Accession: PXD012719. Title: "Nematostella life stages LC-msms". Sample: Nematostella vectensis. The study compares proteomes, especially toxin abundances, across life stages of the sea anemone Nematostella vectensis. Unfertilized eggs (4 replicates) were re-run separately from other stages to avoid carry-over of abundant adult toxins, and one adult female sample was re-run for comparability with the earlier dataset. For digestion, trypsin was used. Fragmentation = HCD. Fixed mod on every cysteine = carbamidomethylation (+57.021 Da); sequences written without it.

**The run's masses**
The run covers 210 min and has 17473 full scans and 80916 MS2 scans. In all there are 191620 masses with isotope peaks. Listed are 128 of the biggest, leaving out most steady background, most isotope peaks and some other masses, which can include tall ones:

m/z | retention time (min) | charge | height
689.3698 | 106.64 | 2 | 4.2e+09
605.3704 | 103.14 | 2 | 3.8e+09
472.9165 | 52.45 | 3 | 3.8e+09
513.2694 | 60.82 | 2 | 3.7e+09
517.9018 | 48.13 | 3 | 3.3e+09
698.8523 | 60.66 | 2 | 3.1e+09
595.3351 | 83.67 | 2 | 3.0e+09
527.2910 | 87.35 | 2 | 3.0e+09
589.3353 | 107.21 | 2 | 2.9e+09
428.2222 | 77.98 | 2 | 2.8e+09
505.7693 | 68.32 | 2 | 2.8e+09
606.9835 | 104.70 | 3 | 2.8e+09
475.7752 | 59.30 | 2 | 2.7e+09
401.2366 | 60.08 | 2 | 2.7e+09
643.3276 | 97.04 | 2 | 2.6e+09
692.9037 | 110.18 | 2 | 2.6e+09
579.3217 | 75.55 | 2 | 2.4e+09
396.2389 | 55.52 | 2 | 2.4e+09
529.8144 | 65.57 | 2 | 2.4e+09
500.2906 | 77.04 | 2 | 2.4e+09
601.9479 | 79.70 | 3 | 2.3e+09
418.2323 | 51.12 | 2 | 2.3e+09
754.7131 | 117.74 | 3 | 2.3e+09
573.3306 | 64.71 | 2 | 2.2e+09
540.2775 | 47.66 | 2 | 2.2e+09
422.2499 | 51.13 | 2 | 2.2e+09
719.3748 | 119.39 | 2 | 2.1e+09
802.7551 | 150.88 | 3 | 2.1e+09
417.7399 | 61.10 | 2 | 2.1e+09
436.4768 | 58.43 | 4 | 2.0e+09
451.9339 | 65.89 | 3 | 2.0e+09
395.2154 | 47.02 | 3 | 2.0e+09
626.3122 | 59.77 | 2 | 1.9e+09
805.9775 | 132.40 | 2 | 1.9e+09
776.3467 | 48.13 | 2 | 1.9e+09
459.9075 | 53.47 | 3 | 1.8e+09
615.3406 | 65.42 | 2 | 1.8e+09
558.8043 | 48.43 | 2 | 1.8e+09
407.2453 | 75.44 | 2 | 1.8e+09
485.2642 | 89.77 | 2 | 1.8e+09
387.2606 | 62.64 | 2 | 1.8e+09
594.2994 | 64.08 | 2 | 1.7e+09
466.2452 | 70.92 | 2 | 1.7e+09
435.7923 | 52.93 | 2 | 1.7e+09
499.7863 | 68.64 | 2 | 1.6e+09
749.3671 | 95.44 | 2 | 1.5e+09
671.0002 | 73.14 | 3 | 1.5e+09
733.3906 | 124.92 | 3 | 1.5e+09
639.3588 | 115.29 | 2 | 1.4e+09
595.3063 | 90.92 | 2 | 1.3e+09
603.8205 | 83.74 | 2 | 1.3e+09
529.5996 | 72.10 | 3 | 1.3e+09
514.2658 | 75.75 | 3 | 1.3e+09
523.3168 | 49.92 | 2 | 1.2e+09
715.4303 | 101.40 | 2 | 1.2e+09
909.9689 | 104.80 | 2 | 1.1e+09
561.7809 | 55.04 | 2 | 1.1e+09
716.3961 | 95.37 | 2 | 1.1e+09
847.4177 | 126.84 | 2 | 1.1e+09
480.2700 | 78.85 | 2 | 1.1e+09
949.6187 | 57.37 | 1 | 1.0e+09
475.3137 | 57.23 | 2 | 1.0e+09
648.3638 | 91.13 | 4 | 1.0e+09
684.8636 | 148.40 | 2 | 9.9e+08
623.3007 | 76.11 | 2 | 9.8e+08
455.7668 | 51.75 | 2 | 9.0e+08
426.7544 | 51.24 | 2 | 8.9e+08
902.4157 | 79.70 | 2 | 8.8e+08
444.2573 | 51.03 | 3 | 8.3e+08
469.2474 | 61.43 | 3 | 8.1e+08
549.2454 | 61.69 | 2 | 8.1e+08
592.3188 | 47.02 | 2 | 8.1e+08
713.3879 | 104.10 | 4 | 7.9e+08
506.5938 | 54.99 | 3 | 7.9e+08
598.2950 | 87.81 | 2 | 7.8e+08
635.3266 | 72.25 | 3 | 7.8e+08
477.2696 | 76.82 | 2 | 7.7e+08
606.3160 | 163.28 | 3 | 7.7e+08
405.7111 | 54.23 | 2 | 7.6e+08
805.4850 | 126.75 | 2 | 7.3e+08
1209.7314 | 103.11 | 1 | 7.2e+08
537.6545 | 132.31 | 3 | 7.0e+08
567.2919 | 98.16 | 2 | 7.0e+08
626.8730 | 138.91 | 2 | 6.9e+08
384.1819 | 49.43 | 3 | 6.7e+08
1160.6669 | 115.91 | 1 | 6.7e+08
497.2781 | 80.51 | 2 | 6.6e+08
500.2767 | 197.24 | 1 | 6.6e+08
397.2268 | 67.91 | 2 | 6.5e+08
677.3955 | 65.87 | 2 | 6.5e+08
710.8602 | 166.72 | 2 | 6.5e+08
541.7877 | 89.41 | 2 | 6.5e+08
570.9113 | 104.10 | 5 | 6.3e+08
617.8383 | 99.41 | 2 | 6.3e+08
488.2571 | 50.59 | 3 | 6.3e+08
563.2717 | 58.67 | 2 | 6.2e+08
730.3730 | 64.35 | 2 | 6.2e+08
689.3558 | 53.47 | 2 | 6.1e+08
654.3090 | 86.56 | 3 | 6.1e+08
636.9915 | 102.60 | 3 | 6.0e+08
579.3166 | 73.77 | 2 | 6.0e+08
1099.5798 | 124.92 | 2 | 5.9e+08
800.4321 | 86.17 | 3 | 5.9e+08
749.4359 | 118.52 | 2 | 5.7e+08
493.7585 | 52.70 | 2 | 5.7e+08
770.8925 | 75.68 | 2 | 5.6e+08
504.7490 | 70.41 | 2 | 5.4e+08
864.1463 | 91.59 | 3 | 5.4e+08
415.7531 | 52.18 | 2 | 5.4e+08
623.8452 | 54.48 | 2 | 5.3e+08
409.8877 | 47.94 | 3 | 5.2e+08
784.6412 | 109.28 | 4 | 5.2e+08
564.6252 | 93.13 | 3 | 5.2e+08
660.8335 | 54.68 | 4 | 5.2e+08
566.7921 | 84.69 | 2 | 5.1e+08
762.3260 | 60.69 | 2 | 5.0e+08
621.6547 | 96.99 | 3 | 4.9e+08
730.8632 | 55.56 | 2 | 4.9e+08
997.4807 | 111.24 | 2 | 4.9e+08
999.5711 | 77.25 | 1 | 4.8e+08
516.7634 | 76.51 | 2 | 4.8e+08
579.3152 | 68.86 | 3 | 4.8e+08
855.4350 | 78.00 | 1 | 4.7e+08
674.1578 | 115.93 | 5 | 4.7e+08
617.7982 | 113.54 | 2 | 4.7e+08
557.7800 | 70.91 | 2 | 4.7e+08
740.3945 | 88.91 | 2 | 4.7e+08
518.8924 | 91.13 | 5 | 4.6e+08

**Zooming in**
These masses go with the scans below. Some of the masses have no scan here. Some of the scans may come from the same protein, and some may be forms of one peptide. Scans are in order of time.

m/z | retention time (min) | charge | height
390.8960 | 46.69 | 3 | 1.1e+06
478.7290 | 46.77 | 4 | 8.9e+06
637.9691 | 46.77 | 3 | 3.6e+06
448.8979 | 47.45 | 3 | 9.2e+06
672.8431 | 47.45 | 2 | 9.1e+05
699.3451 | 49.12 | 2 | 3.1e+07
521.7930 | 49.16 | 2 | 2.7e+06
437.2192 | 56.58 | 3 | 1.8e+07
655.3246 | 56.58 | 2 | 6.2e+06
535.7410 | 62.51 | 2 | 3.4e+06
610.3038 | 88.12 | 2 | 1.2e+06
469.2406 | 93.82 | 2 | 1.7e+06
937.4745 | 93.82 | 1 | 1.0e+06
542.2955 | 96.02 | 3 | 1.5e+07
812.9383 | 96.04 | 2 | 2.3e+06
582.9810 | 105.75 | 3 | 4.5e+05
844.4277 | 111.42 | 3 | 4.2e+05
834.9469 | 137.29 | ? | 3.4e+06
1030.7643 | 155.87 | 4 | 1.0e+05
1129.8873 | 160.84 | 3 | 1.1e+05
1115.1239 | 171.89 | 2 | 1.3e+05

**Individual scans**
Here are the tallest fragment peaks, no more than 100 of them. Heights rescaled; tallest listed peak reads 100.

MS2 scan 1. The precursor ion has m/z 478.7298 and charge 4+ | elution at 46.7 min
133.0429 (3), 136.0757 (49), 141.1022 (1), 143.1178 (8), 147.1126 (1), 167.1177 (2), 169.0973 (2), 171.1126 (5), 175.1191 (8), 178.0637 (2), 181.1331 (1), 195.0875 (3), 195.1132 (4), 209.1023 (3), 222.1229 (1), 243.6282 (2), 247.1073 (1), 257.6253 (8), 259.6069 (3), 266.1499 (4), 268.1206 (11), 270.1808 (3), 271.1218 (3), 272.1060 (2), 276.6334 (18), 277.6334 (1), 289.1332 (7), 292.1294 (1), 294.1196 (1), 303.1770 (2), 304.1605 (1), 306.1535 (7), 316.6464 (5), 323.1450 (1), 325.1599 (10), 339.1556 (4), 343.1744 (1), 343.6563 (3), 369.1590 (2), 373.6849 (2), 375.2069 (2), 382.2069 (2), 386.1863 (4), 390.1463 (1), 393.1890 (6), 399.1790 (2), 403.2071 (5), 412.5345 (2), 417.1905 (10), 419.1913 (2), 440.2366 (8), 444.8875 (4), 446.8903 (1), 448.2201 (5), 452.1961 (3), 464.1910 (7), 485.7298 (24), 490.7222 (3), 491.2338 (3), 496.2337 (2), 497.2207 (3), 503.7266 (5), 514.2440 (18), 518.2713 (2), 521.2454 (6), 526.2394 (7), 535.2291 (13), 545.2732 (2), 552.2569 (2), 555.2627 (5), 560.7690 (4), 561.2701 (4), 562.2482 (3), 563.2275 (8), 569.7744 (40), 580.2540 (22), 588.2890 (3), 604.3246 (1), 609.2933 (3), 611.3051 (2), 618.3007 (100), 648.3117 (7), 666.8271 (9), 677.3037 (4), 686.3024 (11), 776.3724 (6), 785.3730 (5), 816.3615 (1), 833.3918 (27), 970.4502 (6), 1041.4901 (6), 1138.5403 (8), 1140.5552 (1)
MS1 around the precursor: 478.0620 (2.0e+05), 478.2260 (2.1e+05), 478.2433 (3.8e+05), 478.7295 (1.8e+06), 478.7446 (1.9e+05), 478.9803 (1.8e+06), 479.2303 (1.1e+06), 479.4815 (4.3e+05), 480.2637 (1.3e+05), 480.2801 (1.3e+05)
Top candidate: CKQYPPPAHGQIACER
Estimated probability: 75%
Fragment matches: 133.04 (a1); 136.08 (imm(Y)); 141.10 (internal-PA-CO); 167.12 (internal-PP-CO); 169.10 (internal-PA); 175.12 (y1); 195.09 (internal-HG); 195.11 (internal-PP); 209.10 (b3^2+); 259.61 (y4-NH3^2+); 266.15 (internal-PPA); 268.12 (y4^2+); 271.12 (b2-H2O); 272.11 (b2-NH3); 289.13 (b2); 292.13 (internal-QY); 304.16 (y2); 306.15 (internal-PAH); 323.15 (internal-HGQ); 339.16 (b5^2+); 399.18 (b3-H2O); 403.21 (internal-PPAH); 412.53 (y11^3+); 417.19 (b3); 444.89 (y12^3+); 464.19 (y3); 485.73 (y8^2+); 491.23 (internal-PAHGQ); 521.25 (y9^2+); 535.23 (y4); 552.26 (a4); 560.77 (y10-H2O^2+); 561.27 (y10-H2O^2+ iso1); 562.25 (b4-H2O); 563.23 (b4-NH3); 569.77 (y10^2+); 580.25 (b4); 588.29 (internal-PPAHGQ); 609.29 (y11-H2O^2+); 618.30 (y11^2+); 648.31 (y5); 666.83 (y12^2+); 677.30 (b5); 776.37 (y6); 816.36 (y7-NH3); 833.39 (y7); 970.45 (y8); 1041.49 (y9); 1138.54 (y10)

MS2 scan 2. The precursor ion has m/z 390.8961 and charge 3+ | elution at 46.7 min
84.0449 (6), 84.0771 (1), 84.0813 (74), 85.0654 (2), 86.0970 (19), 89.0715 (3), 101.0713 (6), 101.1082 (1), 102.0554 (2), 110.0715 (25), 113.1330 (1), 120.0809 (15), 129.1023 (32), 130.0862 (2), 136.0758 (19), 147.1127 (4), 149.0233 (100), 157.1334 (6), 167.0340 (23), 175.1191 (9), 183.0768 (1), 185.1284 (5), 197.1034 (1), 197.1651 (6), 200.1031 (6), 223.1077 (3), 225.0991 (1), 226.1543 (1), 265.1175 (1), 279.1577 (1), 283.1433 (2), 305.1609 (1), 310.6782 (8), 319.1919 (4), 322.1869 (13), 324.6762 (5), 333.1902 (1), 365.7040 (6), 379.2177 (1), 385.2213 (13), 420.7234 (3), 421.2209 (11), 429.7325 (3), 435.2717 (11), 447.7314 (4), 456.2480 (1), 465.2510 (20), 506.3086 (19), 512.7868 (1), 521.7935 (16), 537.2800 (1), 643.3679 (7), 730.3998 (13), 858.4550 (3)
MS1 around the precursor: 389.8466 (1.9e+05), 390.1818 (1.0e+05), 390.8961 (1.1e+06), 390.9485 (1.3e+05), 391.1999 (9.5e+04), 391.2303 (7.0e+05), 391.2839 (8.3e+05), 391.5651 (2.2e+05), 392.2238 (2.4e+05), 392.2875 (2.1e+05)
Top candidate: KLAQSHAIFR
Estimated probability: 99%
Fragment matches: 84.04 (imm(Q-NH3)); 84.08 (imm(K-NH3)); 86.10 (imm(L/I)); 101.07 (imm(Q)); 101.11 (a1); 110.07 (imm(H)); 120.08 (imm(F)); 157.13 (internal-LA-CO); 175.12 (y1); 185.13 (internal-LA); 197.10 (internal-SH-CO); 200.10 (internal-AQ); 225.10 (internal-SH); 305.16 (y2-NH3); 322.19 (y2); 324.68 (b6-NH3^2+); 333.19 (b6^2+); 365.70 (y6^2+); 385.22 (parent-NH3^3+); 420.72 (y7-H2O^2+); 421.22 (y7-NH3^2+); 429.73 (y7^2+); 435.27 (y3); 456.25 (y8-H2O^2+); 465.25 (y8^2+); 506.31 (y4); 512.79 (y9-H2O^2+); 521.79 (y9^2+); 643.37 (y5); 730.40 (y6); 858.46 (y7)

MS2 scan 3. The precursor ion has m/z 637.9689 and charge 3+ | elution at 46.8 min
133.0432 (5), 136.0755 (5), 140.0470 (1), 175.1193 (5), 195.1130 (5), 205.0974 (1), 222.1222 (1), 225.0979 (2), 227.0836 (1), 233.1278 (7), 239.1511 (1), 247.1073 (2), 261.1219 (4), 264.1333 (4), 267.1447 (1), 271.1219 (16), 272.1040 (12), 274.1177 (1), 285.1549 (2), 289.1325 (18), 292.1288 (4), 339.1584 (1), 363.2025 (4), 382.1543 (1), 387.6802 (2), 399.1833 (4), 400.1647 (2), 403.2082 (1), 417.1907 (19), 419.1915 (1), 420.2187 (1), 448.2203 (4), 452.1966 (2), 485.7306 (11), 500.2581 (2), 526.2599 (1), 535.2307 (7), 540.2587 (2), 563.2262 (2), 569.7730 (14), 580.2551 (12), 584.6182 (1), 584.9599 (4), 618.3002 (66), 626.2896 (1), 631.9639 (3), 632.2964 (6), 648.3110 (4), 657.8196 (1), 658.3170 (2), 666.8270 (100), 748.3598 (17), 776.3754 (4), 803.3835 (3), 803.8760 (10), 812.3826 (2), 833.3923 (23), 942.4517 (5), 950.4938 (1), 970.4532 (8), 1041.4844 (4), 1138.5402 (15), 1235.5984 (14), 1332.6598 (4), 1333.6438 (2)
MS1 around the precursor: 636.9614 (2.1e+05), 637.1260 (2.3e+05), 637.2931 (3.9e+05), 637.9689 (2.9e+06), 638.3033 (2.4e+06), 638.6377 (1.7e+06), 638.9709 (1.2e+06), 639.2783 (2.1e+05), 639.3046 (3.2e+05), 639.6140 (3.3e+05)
Top candidate: CKQYPPPAHGQIACER
Estimated probability: 75%
Fragment matches: 133.04 (a1); 136.08 (imm(Y)); 175.12 (y1); 195.11 (internal-PP); 233.13 (internal-YP-CO); 261.12 (internal-YP); 264.13 (internal-QY-CO); 271.12 (b2-H2O); 272.10 (b2-NH3); 289.13 (b2); 292.13 (internal-QY); 339.16 (b5^2+); 363.20 (internal-PPPA); 387.68 (b6^2+); 399.18 (b3-H2O); 400.16 (b3-NH3); 403.21 (internal-PPAH); 417.19 (b3); 485.73 (y8^2+); 500.26 (internal-PPPAH); 535.23 (y4); 540.26 (b9^2+); 563.23 (b4-NH3); 569.77 (y10^2+); 580.26 (b4); 618.30 (y11^2+); 631.96 (parent-H2O^3+); 632.30 (parent-NH3^3+); 648.31 (y5); 657.82 (y12-H2O^2+); 658.32 (y12-NH3^2+); 666.83 (y12^2+); 748.36 (y13^2+); 776.38 (y6); 803.38 (y14-H2O^2+); 803.88 (y14-NH3^2+); 812.38 (y14^2+); 833.39 (y7); 942.45 (b8); 970.45 (y8); 1041.48 (y9); 1138.54 (y10); 1235.60 (y11); 1332.66 (y12)

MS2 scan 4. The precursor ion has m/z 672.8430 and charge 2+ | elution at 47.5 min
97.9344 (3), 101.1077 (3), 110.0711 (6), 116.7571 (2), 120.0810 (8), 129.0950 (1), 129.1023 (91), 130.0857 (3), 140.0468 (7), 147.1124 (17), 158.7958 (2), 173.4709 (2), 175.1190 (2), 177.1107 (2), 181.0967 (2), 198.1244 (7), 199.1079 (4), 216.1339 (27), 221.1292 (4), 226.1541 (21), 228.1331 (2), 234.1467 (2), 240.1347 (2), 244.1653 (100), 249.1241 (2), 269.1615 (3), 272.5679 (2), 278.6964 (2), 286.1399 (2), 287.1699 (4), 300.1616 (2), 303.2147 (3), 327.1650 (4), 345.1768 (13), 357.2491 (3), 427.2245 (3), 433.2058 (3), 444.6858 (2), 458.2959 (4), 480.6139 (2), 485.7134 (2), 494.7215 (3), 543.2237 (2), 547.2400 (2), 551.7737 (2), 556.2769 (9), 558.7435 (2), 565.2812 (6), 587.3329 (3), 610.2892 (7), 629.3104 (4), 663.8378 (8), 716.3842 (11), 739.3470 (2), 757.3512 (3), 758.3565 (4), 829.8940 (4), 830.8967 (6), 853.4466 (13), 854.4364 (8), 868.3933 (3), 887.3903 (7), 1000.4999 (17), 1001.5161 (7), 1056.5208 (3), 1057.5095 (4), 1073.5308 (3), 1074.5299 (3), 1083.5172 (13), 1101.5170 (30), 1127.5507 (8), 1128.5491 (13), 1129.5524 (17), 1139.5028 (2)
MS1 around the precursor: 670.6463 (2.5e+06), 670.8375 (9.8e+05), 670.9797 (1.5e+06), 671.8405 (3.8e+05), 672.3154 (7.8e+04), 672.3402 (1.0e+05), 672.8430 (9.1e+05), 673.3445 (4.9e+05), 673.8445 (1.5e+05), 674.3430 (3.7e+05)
Top candidate: SKEFHEETLPK
Estimated probability: 99%
Fragment matches: 101.11 (imm(K)); 110.07 (imm(H)); 120.08 (imm(F)); 129.10 (y1-H2O); 130.09 (y1-NH3); 147.11 (y1); 198.12 (b2-H2O); 199.11 (b2-NH3); 216.13 (b2); 226.15 (y2-H2O); 244.17 (y2); 327.17 (b3-H2O); 345.18 (b3); 357.25 (y3); 427.22 (y7^2+); 458.30 (y4); 485.71 (b8-H2O^2+); 494.72 (b8^2+); 543.22 (internal-EFHE); 556.28 (y9-H2O^2+); 565.28 (y9^2+); 587.33 (y5); 629.31 (b5); 663.84 (parent-H2O^2+); 716.38 (y6); 758.36 (b6); 853.45 (y7); 887.39 (b7); 1000.50 (y8); 1073.53 (a9); 1074.53 (a9 iso1); 1083.52 (b9-H2O); 1101.52 (b9); 1129.55 (y9)

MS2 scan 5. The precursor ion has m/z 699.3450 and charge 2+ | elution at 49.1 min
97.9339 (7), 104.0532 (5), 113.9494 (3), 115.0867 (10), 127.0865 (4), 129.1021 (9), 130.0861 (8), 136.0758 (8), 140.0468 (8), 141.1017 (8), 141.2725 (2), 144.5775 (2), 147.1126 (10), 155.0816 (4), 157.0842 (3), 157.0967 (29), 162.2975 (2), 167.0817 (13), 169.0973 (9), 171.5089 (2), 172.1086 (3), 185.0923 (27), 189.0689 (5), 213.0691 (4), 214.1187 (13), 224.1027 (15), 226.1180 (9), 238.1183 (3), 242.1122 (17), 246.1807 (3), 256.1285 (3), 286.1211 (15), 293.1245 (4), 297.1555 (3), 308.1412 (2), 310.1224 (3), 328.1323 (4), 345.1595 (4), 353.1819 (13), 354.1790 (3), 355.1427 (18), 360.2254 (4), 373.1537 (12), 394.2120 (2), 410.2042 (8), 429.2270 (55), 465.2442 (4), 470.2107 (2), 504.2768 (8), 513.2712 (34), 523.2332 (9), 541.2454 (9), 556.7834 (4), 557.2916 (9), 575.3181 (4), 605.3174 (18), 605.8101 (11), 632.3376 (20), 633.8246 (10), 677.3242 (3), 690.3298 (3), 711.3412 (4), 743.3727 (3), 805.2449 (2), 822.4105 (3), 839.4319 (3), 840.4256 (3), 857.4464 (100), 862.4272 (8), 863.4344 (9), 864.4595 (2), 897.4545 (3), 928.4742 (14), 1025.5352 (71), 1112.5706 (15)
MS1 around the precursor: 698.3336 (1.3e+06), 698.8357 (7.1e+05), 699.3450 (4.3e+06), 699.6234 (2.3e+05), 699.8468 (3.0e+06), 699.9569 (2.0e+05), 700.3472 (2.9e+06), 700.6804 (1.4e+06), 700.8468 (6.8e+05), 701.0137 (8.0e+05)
Top candidate: MGPSPAPQGAGSNVK
Estimated probability: 99%
Fragment matches: 104.05 (imm(M)); 127.09 (internal-GP-CO); 129.10 (y1-H2O); 130.09 (y1-NH3); 141.10 (internal-PA-CO); 147.11 (y1); 155.08 (internal-GP); 157.10 (internal-PS-CO); 167.08 (internal-PS-H2O); 169.10 (internal-PA); 185.09 (internal-PS); 189.07 (b2); 214.12 (internal-NV); 224.10 (internal-GPS-H2O); 226.12 (internal-PQ); 238.12 (internal-SPA-H2O); 242.11 (internal-GPS); 246.18 (y2); 256.13 (internal-SPA); 286.12 (b3); 297.16 (internal-APQ); 345.16 (a4); 353.18 (internal-PSPA); 354.18 (internal-APQG); 355.14 (b4-H2O); 360.23 (y3); 373.15 (b4); 429.23 (y9^2+); 470.21 (b5); 504.28 (y5); 513.27 (y11^2+); 523.23 (b6-H2O); 541.25 (b6); 556.78 (y12^2+); 575.32 (y6); 605.32 (y13^2+); 632.34 (y7); 633.82 (y14^2+); 743.37 (y8-NH3); 839.43 (y9-H2O); 840.43 (y9-NH3); 857.45 (y9); 1025.54 (y11); 1112.57 (y12)

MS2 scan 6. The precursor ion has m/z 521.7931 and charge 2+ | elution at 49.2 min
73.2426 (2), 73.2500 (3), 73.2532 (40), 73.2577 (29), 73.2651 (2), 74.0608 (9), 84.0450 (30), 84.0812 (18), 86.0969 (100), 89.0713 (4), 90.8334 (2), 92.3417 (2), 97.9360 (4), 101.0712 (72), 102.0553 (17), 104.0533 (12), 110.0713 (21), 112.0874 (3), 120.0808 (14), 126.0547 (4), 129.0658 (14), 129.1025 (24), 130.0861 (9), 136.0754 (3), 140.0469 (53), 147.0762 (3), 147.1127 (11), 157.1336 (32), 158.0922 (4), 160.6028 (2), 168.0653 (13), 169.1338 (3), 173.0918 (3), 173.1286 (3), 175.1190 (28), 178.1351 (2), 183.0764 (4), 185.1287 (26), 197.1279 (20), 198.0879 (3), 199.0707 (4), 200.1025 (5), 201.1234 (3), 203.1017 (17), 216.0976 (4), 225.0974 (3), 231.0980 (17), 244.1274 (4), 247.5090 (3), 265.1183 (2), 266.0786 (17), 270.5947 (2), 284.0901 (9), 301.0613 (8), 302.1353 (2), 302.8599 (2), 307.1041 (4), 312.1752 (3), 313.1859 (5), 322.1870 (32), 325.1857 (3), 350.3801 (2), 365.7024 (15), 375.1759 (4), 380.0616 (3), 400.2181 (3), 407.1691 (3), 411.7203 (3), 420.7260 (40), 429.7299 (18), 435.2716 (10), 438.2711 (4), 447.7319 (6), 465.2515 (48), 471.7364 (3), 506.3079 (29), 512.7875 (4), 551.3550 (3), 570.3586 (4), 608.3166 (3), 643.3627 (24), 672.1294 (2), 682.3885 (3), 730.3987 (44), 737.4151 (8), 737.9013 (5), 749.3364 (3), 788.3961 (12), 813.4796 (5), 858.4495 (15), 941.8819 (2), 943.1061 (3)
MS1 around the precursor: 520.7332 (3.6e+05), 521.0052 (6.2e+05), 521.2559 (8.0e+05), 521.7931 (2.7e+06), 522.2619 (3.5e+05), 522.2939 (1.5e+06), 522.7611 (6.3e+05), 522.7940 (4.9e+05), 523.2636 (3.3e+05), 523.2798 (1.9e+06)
Compared with scan 2, this peptide measures about 128.09 Da lighter. Recurring here: scan 2's y3, y4, y5, y6, y6^2+, y7, y7^2+ and y8^2+.
Top candidate: LAQSHAIFR
Estimated probability: 99%
Fragment matches: 84.05 (imm(Q-NH3)); 86.10 (imm(L/I)); 101.07 (imm(Q)); 110.07 (imm(H)); 112.09 (imm(R-NH3)); 120.08 (imm(F)); 157.13 (a2); 158.09 (y1-NH3); 175.12 (y1); 185.13 (b2); 198.09 (internal-QS-H2O); 200.10 (internal-AQ); 216.10 (internal-QS); 225.10 (internal-SH); 313.19 (b3); 322.19 (y2); 365.70 (y6^2+); 400.22 (b4); 420.73 (y7-H2O^2+); 429.73 (y7^2+); 435.27 (y3); 465.25 (y8^2+); 506.31 (y4); 512.79 (parent-H2O^2+); 608.32 (b6); 643.36 (y5); 730.40 (y6); 858.45 (y7)

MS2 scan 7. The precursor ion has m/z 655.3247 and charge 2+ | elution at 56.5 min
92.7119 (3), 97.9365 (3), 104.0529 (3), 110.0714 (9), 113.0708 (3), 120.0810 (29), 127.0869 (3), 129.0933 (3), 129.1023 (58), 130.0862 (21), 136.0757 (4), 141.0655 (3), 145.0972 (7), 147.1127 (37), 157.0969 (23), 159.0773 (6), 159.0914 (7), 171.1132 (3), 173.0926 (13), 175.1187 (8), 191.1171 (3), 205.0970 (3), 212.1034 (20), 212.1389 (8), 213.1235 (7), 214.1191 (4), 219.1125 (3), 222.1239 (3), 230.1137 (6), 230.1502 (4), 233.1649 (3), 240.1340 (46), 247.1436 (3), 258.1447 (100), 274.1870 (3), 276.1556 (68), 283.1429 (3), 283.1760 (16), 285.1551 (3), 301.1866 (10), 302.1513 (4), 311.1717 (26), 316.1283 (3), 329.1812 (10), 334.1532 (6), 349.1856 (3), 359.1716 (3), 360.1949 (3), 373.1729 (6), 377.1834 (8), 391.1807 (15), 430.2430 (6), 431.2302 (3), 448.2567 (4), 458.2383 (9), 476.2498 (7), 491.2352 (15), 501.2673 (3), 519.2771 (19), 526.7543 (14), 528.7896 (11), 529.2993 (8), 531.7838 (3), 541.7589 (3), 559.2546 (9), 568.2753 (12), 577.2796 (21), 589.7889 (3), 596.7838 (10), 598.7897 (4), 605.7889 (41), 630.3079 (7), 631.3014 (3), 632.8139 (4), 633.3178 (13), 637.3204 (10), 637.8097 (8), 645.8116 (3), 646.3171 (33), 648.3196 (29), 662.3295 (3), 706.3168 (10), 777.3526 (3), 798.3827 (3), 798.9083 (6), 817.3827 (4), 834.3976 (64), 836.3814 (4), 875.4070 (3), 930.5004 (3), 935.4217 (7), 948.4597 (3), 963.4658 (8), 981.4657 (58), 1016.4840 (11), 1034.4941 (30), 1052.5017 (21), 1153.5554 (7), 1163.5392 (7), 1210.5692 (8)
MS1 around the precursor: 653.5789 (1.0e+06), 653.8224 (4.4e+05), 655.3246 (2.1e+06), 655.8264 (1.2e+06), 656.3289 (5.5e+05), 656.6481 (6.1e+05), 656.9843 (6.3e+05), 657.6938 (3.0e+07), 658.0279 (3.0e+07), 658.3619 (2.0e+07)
Top candidate: VGTAFWEKDEK
Estimated probability: 99%
Fragment matches: 120.08 (imm(F)); 129.10 (a2); 130.09 (y1-NH3); 141.07 (internal-GT-H2O); 145.10 (internal-TA-CO); 147.11 (y1); 157.10 (b2); 159.08 (internal-GT); 159.09 (imm(W)); 173.09 (internal-TA); 191.12 (internal-AF-CO); 212.10 (internal-GTA-H2O); 219.11 (internal-AF); 230.11 (internal-GTA); 230.15 (a3); 240.13 (b3-H2O); 258.14 (b3); 276.16 (y2); 301.19 (a4); 311.17 (b4-H2O); 316.13 (internal-WE); 329.18 (b4); 334.15 (internal-FW); 373.17 (y3-H2O); 377.18 (internal-GTAF); 391.18 (y3); 448.26 (a5); 458.24 (b5-H2O); 476.25 (b5); 491.24 (y7^2+); 501.27 (y4-H2O); 519.28 (y4); 526.75 (y8^2+); 559.25 (internal-WEKD); 568.28 (y9-H2O^2+); 577.28 (y9^2+); 596.78 (y10-H2O^2+); 605.79 (y10^2+); 630.31 (y5-H2O); 646.32 (parent-H2O^2+); 648.32 (y5); 662.33 (b6); 834.40 (y6); 981.47 (y7); 1016.48 (b9-H2O); 1034.49 (b9); 1052.50 (y8); 1153.56 (y9); 1163.54 (b10); 1210.57 (y10)

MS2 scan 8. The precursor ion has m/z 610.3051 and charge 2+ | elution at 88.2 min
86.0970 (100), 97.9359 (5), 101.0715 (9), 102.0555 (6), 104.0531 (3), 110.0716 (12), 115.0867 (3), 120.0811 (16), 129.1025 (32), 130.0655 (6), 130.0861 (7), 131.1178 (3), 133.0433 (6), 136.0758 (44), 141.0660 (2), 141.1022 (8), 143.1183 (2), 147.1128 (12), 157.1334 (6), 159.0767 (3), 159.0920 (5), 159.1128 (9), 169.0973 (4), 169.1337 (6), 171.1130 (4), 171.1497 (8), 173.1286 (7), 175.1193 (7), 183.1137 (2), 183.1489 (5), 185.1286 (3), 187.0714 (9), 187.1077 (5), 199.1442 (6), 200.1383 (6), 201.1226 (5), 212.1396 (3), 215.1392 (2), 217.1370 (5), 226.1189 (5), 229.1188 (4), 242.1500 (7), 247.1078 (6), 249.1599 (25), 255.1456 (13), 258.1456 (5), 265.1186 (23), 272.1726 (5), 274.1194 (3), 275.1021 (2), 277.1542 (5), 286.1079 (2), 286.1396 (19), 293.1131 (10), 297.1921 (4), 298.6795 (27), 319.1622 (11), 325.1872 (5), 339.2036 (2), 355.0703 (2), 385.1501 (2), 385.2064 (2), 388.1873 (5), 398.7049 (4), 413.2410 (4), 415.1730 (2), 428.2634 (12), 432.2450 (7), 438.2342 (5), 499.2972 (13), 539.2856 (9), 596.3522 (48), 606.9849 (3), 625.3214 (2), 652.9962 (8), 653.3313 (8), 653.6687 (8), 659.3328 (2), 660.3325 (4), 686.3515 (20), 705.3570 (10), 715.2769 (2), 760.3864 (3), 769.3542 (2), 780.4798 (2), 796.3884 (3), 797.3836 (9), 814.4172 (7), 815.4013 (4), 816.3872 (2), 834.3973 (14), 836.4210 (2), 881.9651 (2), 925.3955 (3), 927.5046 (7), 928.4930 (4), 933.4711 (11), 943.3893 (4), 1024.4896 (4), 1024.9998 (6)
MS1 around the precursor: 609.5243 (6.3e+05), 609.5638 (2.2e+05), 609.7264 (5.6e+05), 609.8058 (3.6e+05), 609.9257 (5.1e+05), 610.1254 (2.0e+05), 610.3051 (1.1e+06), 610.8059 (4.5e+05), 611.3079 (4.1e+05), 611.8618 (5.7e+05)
Top candidate: EYLQFTGSFK
Estimated probability: 99%
Fragment matches: 86.10 (imm(L/I)); 101.07 (imm(Q)); 102.06 (a1); 120.08 (imm(F)); 129.10 (y1-H2O); 130.09 (y1-NH3); 136.08 (imm(Y)); 147.11 (y1); 265.12 (a2); 275.10 (b2-H2O); 277.15 (y2-NH3); 293.11 (b2); 388.19 (b3-H2O); 398.70 (y7-H2O^2+); 438.23 (y4); 539.29 (y5); 686.35 (y6); 796.39 (y7-H2O); 797.38 (y7-NH3); 814.42 (y7); 927.50 (y8)

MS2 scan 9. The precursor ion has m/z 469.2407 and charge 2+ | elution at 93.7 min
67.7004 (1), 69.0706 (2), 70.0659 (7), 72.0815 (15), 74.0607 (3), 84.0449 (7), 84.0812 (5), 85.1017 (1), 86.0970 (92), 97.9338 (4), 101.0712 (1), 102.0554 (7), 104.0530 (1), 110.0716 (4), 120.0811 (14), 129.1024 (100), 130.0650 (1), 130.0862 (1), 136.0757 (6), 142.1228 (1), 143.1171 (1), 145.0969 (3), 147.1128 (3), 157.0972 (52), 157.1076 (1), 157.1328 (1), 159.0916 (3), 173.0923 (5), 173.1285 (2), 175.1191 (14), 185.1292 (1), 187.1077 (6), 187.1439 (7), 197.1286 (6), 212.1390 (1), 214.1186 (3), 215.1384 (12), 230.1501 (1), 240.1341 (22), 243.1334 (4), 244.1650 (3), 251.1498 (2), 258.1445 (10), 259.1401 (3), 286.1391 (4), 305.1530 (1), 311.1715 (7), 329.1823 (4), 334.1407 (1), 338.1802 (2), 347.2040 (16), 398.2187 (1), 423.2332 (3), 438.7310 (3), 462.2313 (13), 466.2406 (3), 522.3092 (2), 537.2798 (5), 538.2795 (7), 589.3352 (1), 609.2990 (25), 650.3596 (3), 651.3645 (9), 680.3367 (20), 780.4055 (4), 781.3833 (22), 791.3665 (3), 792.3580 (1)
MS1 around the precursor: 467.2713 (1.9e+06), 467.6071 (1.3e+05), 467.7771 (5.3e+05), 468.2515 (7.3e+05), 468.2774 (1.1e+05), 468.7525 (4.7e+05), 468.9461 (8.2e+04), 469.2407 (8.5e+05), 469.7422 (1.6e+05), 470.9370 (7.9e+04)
Compared with scan 7, the neutral mass is about 372.17 Da lighter. Recurring here: that scan's b2, b3, b4 and y1. Shifted by that mass, divided by the ion's charge: scan 7's b10 to 791.37 (b7 here), y6 to 462.23 (y3 here), y7 to 609.30 (y4 here), y7^2+ to 305.15 (y4^2+ here), y8 to 680.34 (y5 here).
Top candidate: VGTAFWEK
Estimated probability: 98%
Fragment matches: 72.08 (imm(V)); 74.06 (imm(T)); 84.04 (imm(E-H2O)); 84.08 (imm(K-NH3)); 102.06 (imm(E)); 120.08 (imm(F)); 129.10 (a2); 130.09 (y1-NH3); 145.10 (internal-TA-CO); 147.11 (y1); 157.10 (b2); 159.09 (imm(W)); 173.09 (internal-TA); 230.15 (a3); 240.13 (b3-H2O); 258.14 (b3); 305.15 (y4^2+); 311.17 (b4-H2O); 329.18 (b4); 462.23 (y3); 609.30 (y4); 680.34 (y5); 781.38 (y6); 791.37 (b7)

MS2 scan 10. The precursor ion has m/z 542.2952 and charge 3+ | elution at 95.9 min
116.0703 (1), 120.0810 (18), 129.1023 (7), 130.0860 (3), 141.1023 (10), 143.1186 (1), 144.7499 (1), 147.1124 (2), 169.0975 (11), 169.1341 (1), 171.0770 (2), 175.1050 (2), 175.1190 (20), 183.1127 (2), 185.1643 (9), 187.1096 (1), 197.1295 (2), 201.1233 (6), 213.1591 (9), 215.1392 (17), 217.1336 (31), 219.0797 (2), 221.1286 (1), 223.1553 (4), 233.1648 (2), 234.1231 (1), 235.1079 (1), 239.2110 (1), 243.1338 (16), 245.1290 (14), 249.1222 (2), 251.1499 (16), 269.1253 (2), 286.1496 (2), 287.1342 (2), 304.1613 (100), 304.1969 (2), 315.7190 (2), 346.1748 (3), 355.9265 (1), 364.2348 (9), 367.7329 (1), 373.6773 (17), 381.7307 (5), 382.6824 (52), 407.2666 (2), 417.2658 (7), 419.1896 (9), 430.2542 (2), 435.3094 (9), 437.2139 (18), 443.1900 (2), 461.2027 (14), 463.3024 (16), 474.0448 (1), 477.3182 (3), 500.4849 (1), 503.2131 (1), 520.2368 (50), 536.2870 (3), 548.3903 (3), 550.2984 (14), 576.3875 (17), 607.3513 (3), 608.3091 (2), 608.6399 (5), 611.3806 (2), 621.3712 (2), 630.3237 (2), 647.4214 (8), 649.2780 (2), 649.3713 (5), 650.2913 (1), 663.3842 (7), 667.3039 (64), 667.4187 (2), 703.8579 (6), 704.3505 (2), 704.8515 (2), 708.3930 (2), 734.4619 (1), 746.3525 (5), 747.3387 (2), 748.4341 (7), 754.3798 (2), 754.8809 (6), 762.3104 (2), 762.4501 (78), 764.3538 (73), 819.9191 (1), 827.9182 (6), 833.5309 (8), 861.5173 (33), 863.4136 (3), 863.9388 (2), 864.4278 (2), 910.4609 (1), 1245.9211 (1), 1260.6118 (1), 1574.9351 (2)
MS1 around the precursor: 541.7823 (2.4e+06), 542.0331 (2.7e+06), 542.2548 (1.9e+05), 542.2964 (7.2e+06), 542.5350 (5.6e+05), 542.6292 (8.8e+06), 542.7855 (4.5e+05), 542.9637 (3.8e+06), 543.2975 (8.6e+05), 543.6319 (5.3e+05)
Top candidate: VLLHLADVPFTDER
Estimated probability: 99%
Fragment matches: 120.08 (imm(F)); 169.13 (internal-VP-CO); 175.12 (y1); 185.16 (a2); 197.13 (internal-VP); 213.16 (b2); 217.13 (internal-PF-CO); 221.13 (internal-FT-CO); 223.16 (internal-LH-CO); 245.13 (internal-PF); 249.12 (internal-FT); 251.15 (internal-LH); 286.15 (y2-H2O); 287.13 (y2-NH3); 304.16 (y2); 346.17 (internal-PFT); 364.23 (internal-LLH); 373.68 (y6-H2O^2+); 381.73 (b7^2+); 382.68 (y6^2+); 419.19 (y3); 435.31 (a4); 437.21 (internal-HLAD); 461.20 (internal-PFTD); 463.30 (b4); 477.32 (internal-LLHL); 503.21 (y4-NH3); 520.24 (y4); 536.29 (parent-H2O^3+); 548.39 (a5); 576.39 (b5); 647.42 (b6); 667.30 (y5); 746.35 (y6-H2O); 747.34 (y6-NH3); 754.88 (y13-NH3^2+); 762.45 (b7); 764.35 (y6); 861.52 (b8); 863.41 (y7)

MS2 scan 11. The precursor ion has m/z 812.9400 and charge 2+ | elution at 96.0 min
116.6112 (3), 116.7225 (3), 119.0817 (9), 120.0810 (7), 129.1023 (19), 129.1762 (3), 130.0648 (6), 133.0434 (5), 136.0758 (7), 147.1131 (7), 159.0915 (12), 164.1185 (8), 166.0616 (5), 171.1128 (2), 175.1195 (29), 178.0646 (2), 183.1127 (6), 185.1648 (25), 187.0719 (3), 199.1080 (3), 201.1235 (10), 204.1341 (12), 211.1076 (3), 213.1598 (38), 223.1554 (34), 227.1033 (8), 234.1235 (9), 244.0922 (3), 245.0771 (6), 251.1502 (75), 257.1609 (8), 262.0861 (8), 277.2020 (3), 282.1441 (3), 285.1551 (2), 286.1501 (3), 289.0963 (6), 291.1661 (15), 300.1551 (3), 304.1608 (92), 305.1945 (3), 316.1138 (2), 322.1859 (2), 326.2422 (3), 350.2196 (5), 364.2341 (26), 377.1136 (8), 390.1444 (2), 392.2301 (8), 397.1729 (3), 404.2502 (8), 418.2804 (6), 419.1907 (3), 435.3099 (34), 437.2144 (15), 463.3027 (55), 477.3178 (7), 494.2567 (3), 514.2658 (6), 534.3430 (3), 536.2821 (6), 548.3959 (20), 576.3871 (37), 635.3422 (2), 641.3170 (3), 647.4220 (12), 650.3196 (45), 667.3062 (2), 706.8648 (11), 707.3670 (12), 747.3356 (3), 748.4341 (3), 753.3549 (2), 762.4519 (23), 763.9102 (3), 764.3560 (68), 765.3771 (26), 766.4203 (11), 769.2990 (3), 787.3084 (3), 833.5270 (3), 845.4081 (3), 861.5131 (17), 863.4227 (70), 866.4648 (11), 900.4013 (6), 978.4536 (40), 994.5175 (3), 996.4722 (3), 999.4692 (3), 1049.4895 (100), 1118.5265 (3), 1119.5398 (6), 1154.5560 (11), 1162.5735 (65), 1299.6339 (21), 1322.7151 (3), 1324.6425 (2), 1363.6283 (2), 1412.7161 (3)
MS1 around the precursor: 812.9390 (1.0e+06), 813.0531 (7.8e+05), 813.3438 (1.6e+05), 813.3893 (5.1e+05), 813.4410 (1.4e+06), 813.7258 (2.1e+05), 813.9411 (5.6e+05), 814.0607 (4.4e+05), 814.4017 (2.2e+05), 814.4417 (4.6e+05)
The same neutral mass as scan 10, at another charge and at about the same time. Shared peaks include scan 10's b7, b8, y1, y2, y3, y5, y6 and y7.
Top candidate: VLLHLADVPFTDER
Estimated probability: 99%
Fragment matches: 120.08 (imm(F)); 175.12 (y1); 185.16 (a2); 187.07 (internal-AD); 213.16 (b2); 223.16 (internal-LH-CO); 245.08 (internal-DE); 251.15 (internal-LH); 286.15 (y2-H2O); 300.16 (internal-LAD); 304.16 (y2); 322.19 (internal-HLA); 326.24 (b3); 364.23 (internal-LLH); 419.19 (y3); 435.31 (a4); 437.21 (internal-HLAD); 463.30 (b4); 477.32 (internal-LLHL); 548.40 (a5); 576.39 (b5); 641.32 (y11-H2O^2+); 647.42 (b6); 650.32 (y11^2+); 667.31 (y5); 706.86 (y12^2+); 707.37 (y12^2+ iso1); 747.34 (y6-NH3); 762.45 (b7); 764.36 (y6); 833.53 (a8); 845.41 (y7-H2O); 861.51 (b8); 863.42 (y7); 978.45 (y8); 1049.49 (y9); 1162.57 (y10); 1299.63 (y11); 1412.72 (y12)

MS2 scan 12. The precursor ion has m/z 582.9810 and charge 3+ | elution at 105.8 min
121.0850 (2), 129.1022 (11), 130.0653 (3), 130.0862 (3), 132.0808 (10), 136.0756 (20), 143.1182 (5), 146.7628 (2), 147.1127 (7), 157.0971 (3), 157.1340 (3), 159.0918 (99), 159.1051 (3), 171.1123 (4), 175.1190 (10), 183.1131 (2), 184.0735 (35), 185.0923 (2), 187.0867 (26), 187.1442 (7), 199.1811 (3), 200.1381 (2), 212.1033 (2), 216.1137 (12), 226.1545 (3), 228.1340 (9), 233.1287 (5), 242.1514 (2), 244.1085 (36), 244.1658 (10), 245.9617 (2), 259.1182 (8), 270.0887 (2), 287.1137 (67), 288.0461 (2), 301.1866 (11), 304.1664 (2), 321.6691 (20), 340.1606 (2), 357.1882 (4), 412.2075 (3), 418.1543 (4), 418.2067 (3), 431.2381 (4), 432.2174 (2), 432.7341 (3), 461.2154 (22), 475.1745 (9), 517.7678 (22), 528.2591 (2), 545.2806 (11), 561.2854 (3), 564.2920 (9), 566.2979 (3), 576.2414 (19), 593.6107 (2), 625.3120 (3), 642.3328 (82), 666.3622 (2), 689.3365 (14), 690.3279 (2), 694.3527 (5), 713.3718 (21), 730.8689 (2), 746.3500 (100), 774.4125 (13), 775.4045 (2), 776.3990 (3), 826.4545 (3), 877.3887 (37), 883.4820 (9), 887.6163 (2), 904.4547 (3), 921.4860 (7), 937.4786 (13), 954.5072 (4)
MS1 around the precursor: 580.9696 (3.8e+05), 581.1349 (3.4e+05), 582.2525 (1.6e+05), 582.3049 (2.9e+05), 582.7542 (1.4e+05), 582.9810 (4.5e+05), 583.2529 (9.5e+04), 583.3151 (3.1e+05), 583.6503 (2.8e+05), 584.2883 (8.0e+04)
Top candidate: INFGVYVAGLAPNQQR
Estimated probability: 99%
Fragment matches: 136.08 (imm(Y)); 175.12 (y1); 200.14 (a2); 228.13 (b2); 242.15 (internal-AGL); 304.17 (internal-FGV); 321.67 (y5^2+); 340.16 (internal-PNQ); 357.19 (y6^2+); 418.21 (internal-NFGV); 431.24 (y3); 432.22 (b4); 528.26 (y4-NH3); 545.28 (y4); 625.31 (y5-NH3); 642.33 (y5); 666.36 (a6); 694.35 (b6); 713.37 (y6); 775.40 (b7-H2O); 776.40 (b7-NH3); 826.45 (y7); 883.48 (y8); 904.45 (b9-NH3); 921.49 (b9); 937.48 (y9-NH3); 954.51 (y9)

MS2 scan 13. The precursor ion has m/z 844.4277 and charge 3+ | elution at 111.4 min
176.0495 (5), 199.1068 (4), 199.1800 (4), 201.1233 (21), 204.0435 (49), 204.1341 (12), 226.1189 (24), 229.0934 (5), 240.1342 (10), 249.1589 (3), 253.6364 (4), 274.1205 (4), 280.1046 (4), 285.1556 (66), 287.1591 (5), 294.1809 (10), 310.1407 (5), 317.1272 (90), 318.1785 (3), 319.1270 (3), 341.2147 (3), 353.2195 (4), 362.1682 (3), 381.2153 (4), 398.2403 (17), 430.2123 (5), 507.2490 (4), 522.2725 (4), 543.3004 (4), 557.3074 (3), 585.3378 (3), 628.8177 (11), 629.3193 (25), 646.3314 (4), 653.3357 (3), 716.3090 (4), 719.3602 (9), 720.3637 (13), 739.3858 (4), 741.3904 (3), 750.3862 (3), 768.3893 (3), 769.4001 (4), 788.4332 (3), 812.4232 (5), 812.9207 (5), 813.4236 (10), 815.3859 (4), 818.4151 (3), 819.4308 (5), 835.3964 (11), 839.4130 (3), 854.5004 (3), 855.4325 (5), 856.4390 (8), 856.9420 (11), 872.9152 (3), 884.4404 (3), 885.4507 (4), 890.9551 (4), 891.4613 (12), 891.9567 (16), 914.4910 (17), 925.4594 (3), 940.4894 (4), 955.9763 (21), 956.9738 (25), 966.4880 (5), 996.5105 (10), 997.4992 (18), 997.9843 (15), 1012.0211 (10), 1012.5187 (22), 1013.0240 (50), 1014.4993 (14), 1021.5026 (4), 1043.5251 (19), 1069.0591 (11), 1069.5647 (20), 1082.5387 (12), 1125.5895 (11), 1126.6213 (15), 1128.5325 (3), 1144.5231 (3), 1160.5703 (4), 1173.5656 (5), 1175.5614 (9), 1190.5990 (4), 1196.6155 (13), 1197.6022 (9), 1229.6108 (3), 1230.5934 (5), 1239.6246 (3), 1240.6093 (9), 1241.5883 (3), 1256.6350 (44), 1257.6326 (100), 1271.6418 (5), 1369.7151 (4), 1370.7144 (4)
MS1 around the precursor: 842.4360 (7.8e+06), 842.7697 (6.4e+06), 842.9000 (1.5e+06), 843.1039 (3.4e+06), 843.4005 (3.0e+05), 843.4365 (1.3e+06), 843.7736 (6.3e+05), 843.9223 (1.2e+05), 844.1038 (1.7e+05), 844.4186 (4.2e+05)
Top candidate: SIDLRPSDLQDKMEDINAWVGK isolated at M+1
Estimated probability: 30%
Fragment matches: 201.12 (b2); 204.13 (y2); 507.25 (y9-H2O^2+); 543.30 (y5-NH3); 585.34 (b5); 750.39 (b13^2+); 815.39 (y14-NH3^2+); 872.92 (y15-NH3^2+); 884.44 (b8); 885.45 (y8-NH3); 1014.50 (y9-NH3); 1021.50 (b18^2+); 1125.59 (b10); 1144.52 (y10-H2O); 1240.61 (b11)

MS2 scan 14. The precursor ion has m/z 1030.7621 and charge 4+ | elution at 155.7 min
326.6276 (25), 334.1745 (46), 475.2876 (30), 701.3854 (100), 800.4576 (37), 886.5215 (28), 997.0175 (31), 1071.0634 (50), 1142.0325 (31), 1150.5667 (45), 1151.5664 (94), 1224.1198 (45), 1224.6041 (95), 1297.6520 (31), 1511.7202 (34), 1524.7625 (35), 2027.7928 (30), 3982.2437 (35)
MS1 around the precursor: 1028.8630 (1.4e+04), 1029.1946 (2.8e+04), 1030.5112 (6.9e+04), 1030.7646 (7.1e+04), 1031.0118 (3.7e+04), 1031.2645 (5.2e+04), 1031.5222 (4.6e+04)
Top candidate: GYLVGDKITYADIDFFCFFNGFINSGKLDVPEQLSK isolated at M+2
Estimated probability: 60%
Fragment matches: 334.17 (b3); 475.29 (y4); 701.39 (y6); 800.46 (y7); 997.02 (y18^2+); 1150.57 (y20^2+); 1224.12 (y21^2+); 1297.65 (y22^2+); 1524.76 (b14)

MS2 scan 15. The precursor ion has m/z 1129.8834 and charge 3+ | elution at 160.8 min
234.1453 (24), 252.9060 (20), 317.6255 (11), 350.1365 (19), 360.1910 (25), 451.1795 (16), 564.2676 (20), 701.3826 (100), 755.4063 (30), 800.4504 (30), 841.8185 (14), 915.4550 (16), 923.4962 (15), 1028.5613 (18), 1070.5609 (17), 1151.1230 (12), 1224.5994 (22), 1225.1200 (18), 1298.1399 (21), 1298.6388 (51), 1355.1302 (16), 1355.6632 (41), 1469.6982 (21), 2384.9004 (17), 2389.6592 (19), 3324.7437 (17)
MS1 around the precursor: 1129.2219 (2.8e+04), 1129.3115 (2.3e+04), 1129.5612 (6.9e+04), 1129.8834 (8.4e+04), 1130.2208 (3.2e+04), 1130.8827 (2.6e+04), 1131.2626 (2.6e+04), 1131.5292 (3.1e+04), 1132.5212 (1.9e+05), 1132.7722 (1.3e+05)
Top candidate: ITYADIDFFCFFN[+0.9840]GFINSGKLDVPEQLSK isolated at M+1
Estimated probability: 75%
Runners-up: ITYADIDFFCFFNGFIN[+0.9840]SGKLDVPEQLSK isolated at M+1 [10%]
Fragment matches for the leading candidate: 234.15 (y2); 350.14 (internal-YAD); 360.19 (b3-H2O); 451.18 (internal-TYAD); 564.27 (b5); 701.38 (y6); 800.45 (y7); 1028.56 (y9); 1224.60 (y21^2+); 1298.14 (y22^2+); 1298.64 (y22^2+ iso1); 1469.70 (y25^2+)

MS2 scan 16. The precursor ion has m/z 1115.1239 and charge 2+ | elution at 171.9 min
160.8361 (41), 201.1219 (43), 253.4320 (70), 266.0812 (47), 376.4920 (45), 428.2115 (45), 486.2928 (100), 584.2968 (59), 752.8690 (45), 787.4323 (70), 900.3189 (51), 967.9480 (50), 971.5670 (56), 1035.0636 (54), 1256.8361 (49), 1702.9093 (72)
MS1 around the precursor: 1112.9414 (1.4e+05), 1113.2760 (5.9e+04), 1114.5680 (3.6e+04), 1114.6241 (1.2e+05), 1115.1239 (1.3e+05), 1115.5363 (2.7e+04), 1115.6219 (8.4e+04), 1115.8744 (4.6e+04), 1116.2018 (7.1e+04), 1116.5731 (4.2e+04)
Top candidate: AVVEGAGVTAFAAILAGMLPELK isolated at M+1
Estimated probability: 60%
Fragment matches: 486.29 (y4); 584.30 (b7); 787.43 (y7); 971.57 (y9)

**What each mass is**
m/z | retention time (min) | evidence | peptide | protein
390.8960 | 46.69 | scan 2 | KLAQSHAIFR | Glutathione transferase (A7SR87)
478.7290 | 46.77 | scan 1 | CKQYPPPAHGQIACER (uncertain) | -
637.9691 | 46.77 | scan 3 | CKQYPPPAHGQIACER (uncertain) | -
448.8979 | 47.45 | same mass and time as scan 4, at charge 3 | SKEFHEETLPK | Glutathione transferase (A7SR87)
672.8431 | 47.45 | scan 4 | SKEFHEETLPK | Glutathione transferase (A7SR87)
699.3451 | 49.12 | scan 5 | MGPSPAPQGAGSNVK | Ras-related protein Rab-1A (A7S806)
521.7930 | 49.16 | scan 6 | LAQSHAIFR | Glutathione transferase (A7SR87)
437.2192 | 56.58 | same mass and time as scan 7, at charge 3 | VGTAFWEKDEK | Glutathione transferase (A7SR87)
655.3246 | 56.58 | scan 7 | VGTAFWEKDEK | Glutathione transferase (A7SR87)
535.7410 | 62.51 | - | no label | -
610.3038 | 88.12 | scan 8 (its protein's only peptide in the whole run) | EYLQFTGSFK | L-serine deaminase (A7RKN0) (rests on one peptide)
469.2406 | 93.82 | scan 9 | VGTAFWEK | Glutathione transferase (A7SR87)
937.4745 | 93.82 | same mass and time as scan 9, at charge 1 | VGTAFWEK | Glutathione transferase (A7SR87)
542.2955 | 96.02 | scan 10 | VLLHLADVPFTDER | Glutathione transferase (A7SR87)
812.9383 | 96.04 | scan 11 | VLLHLADVPFTDER | Glutathione transferase (A7SR87)
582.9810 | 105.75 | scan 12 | INFGVYVAGLAPNQQR | GST C-terminal domain-containing protein (A7SU84)
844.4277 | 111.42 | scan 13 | SIDLRPSDLQDKMEDINAWVGK isolated at M+1 (only a guess) | GST C-terminal domain-containing protein (A7SU84), if the peptide is right
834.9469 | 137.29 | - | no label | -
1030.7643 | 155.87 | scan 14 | GYLVGDKITYADIDFFCFFNGFINSGKLDVPEQLSK isolated at M+2 (uncertain) | Glutathione transferase (A7SR87), if the peptide is right
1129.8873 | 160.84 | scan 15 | ITYADIDFFCFFN[+0.9840]GFINSGKLDVPEQLSK isolated at M+1 (uncertain) | Glutathione transferase (A7SR87)
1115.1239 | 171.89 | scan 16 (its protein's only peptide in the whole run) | AVVEGAGVTAFAAILAGMLPELK isolated at M+1 (uncertain) | L-serine deaminase (A7RKN0), if the peptide is right (rests on one peptide)

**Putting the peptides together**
- Scans 2, 4, 6, 7, 9, 10, 11 and 15: 7 peptides of Glutathione transferase (NEMVEDRAFT_v1g192646, A7SR87). These scans cover residues 21-34, 64-73, 106-116, 122-132 and 156-184 of its 217 residues. Scan 14 may belong here too.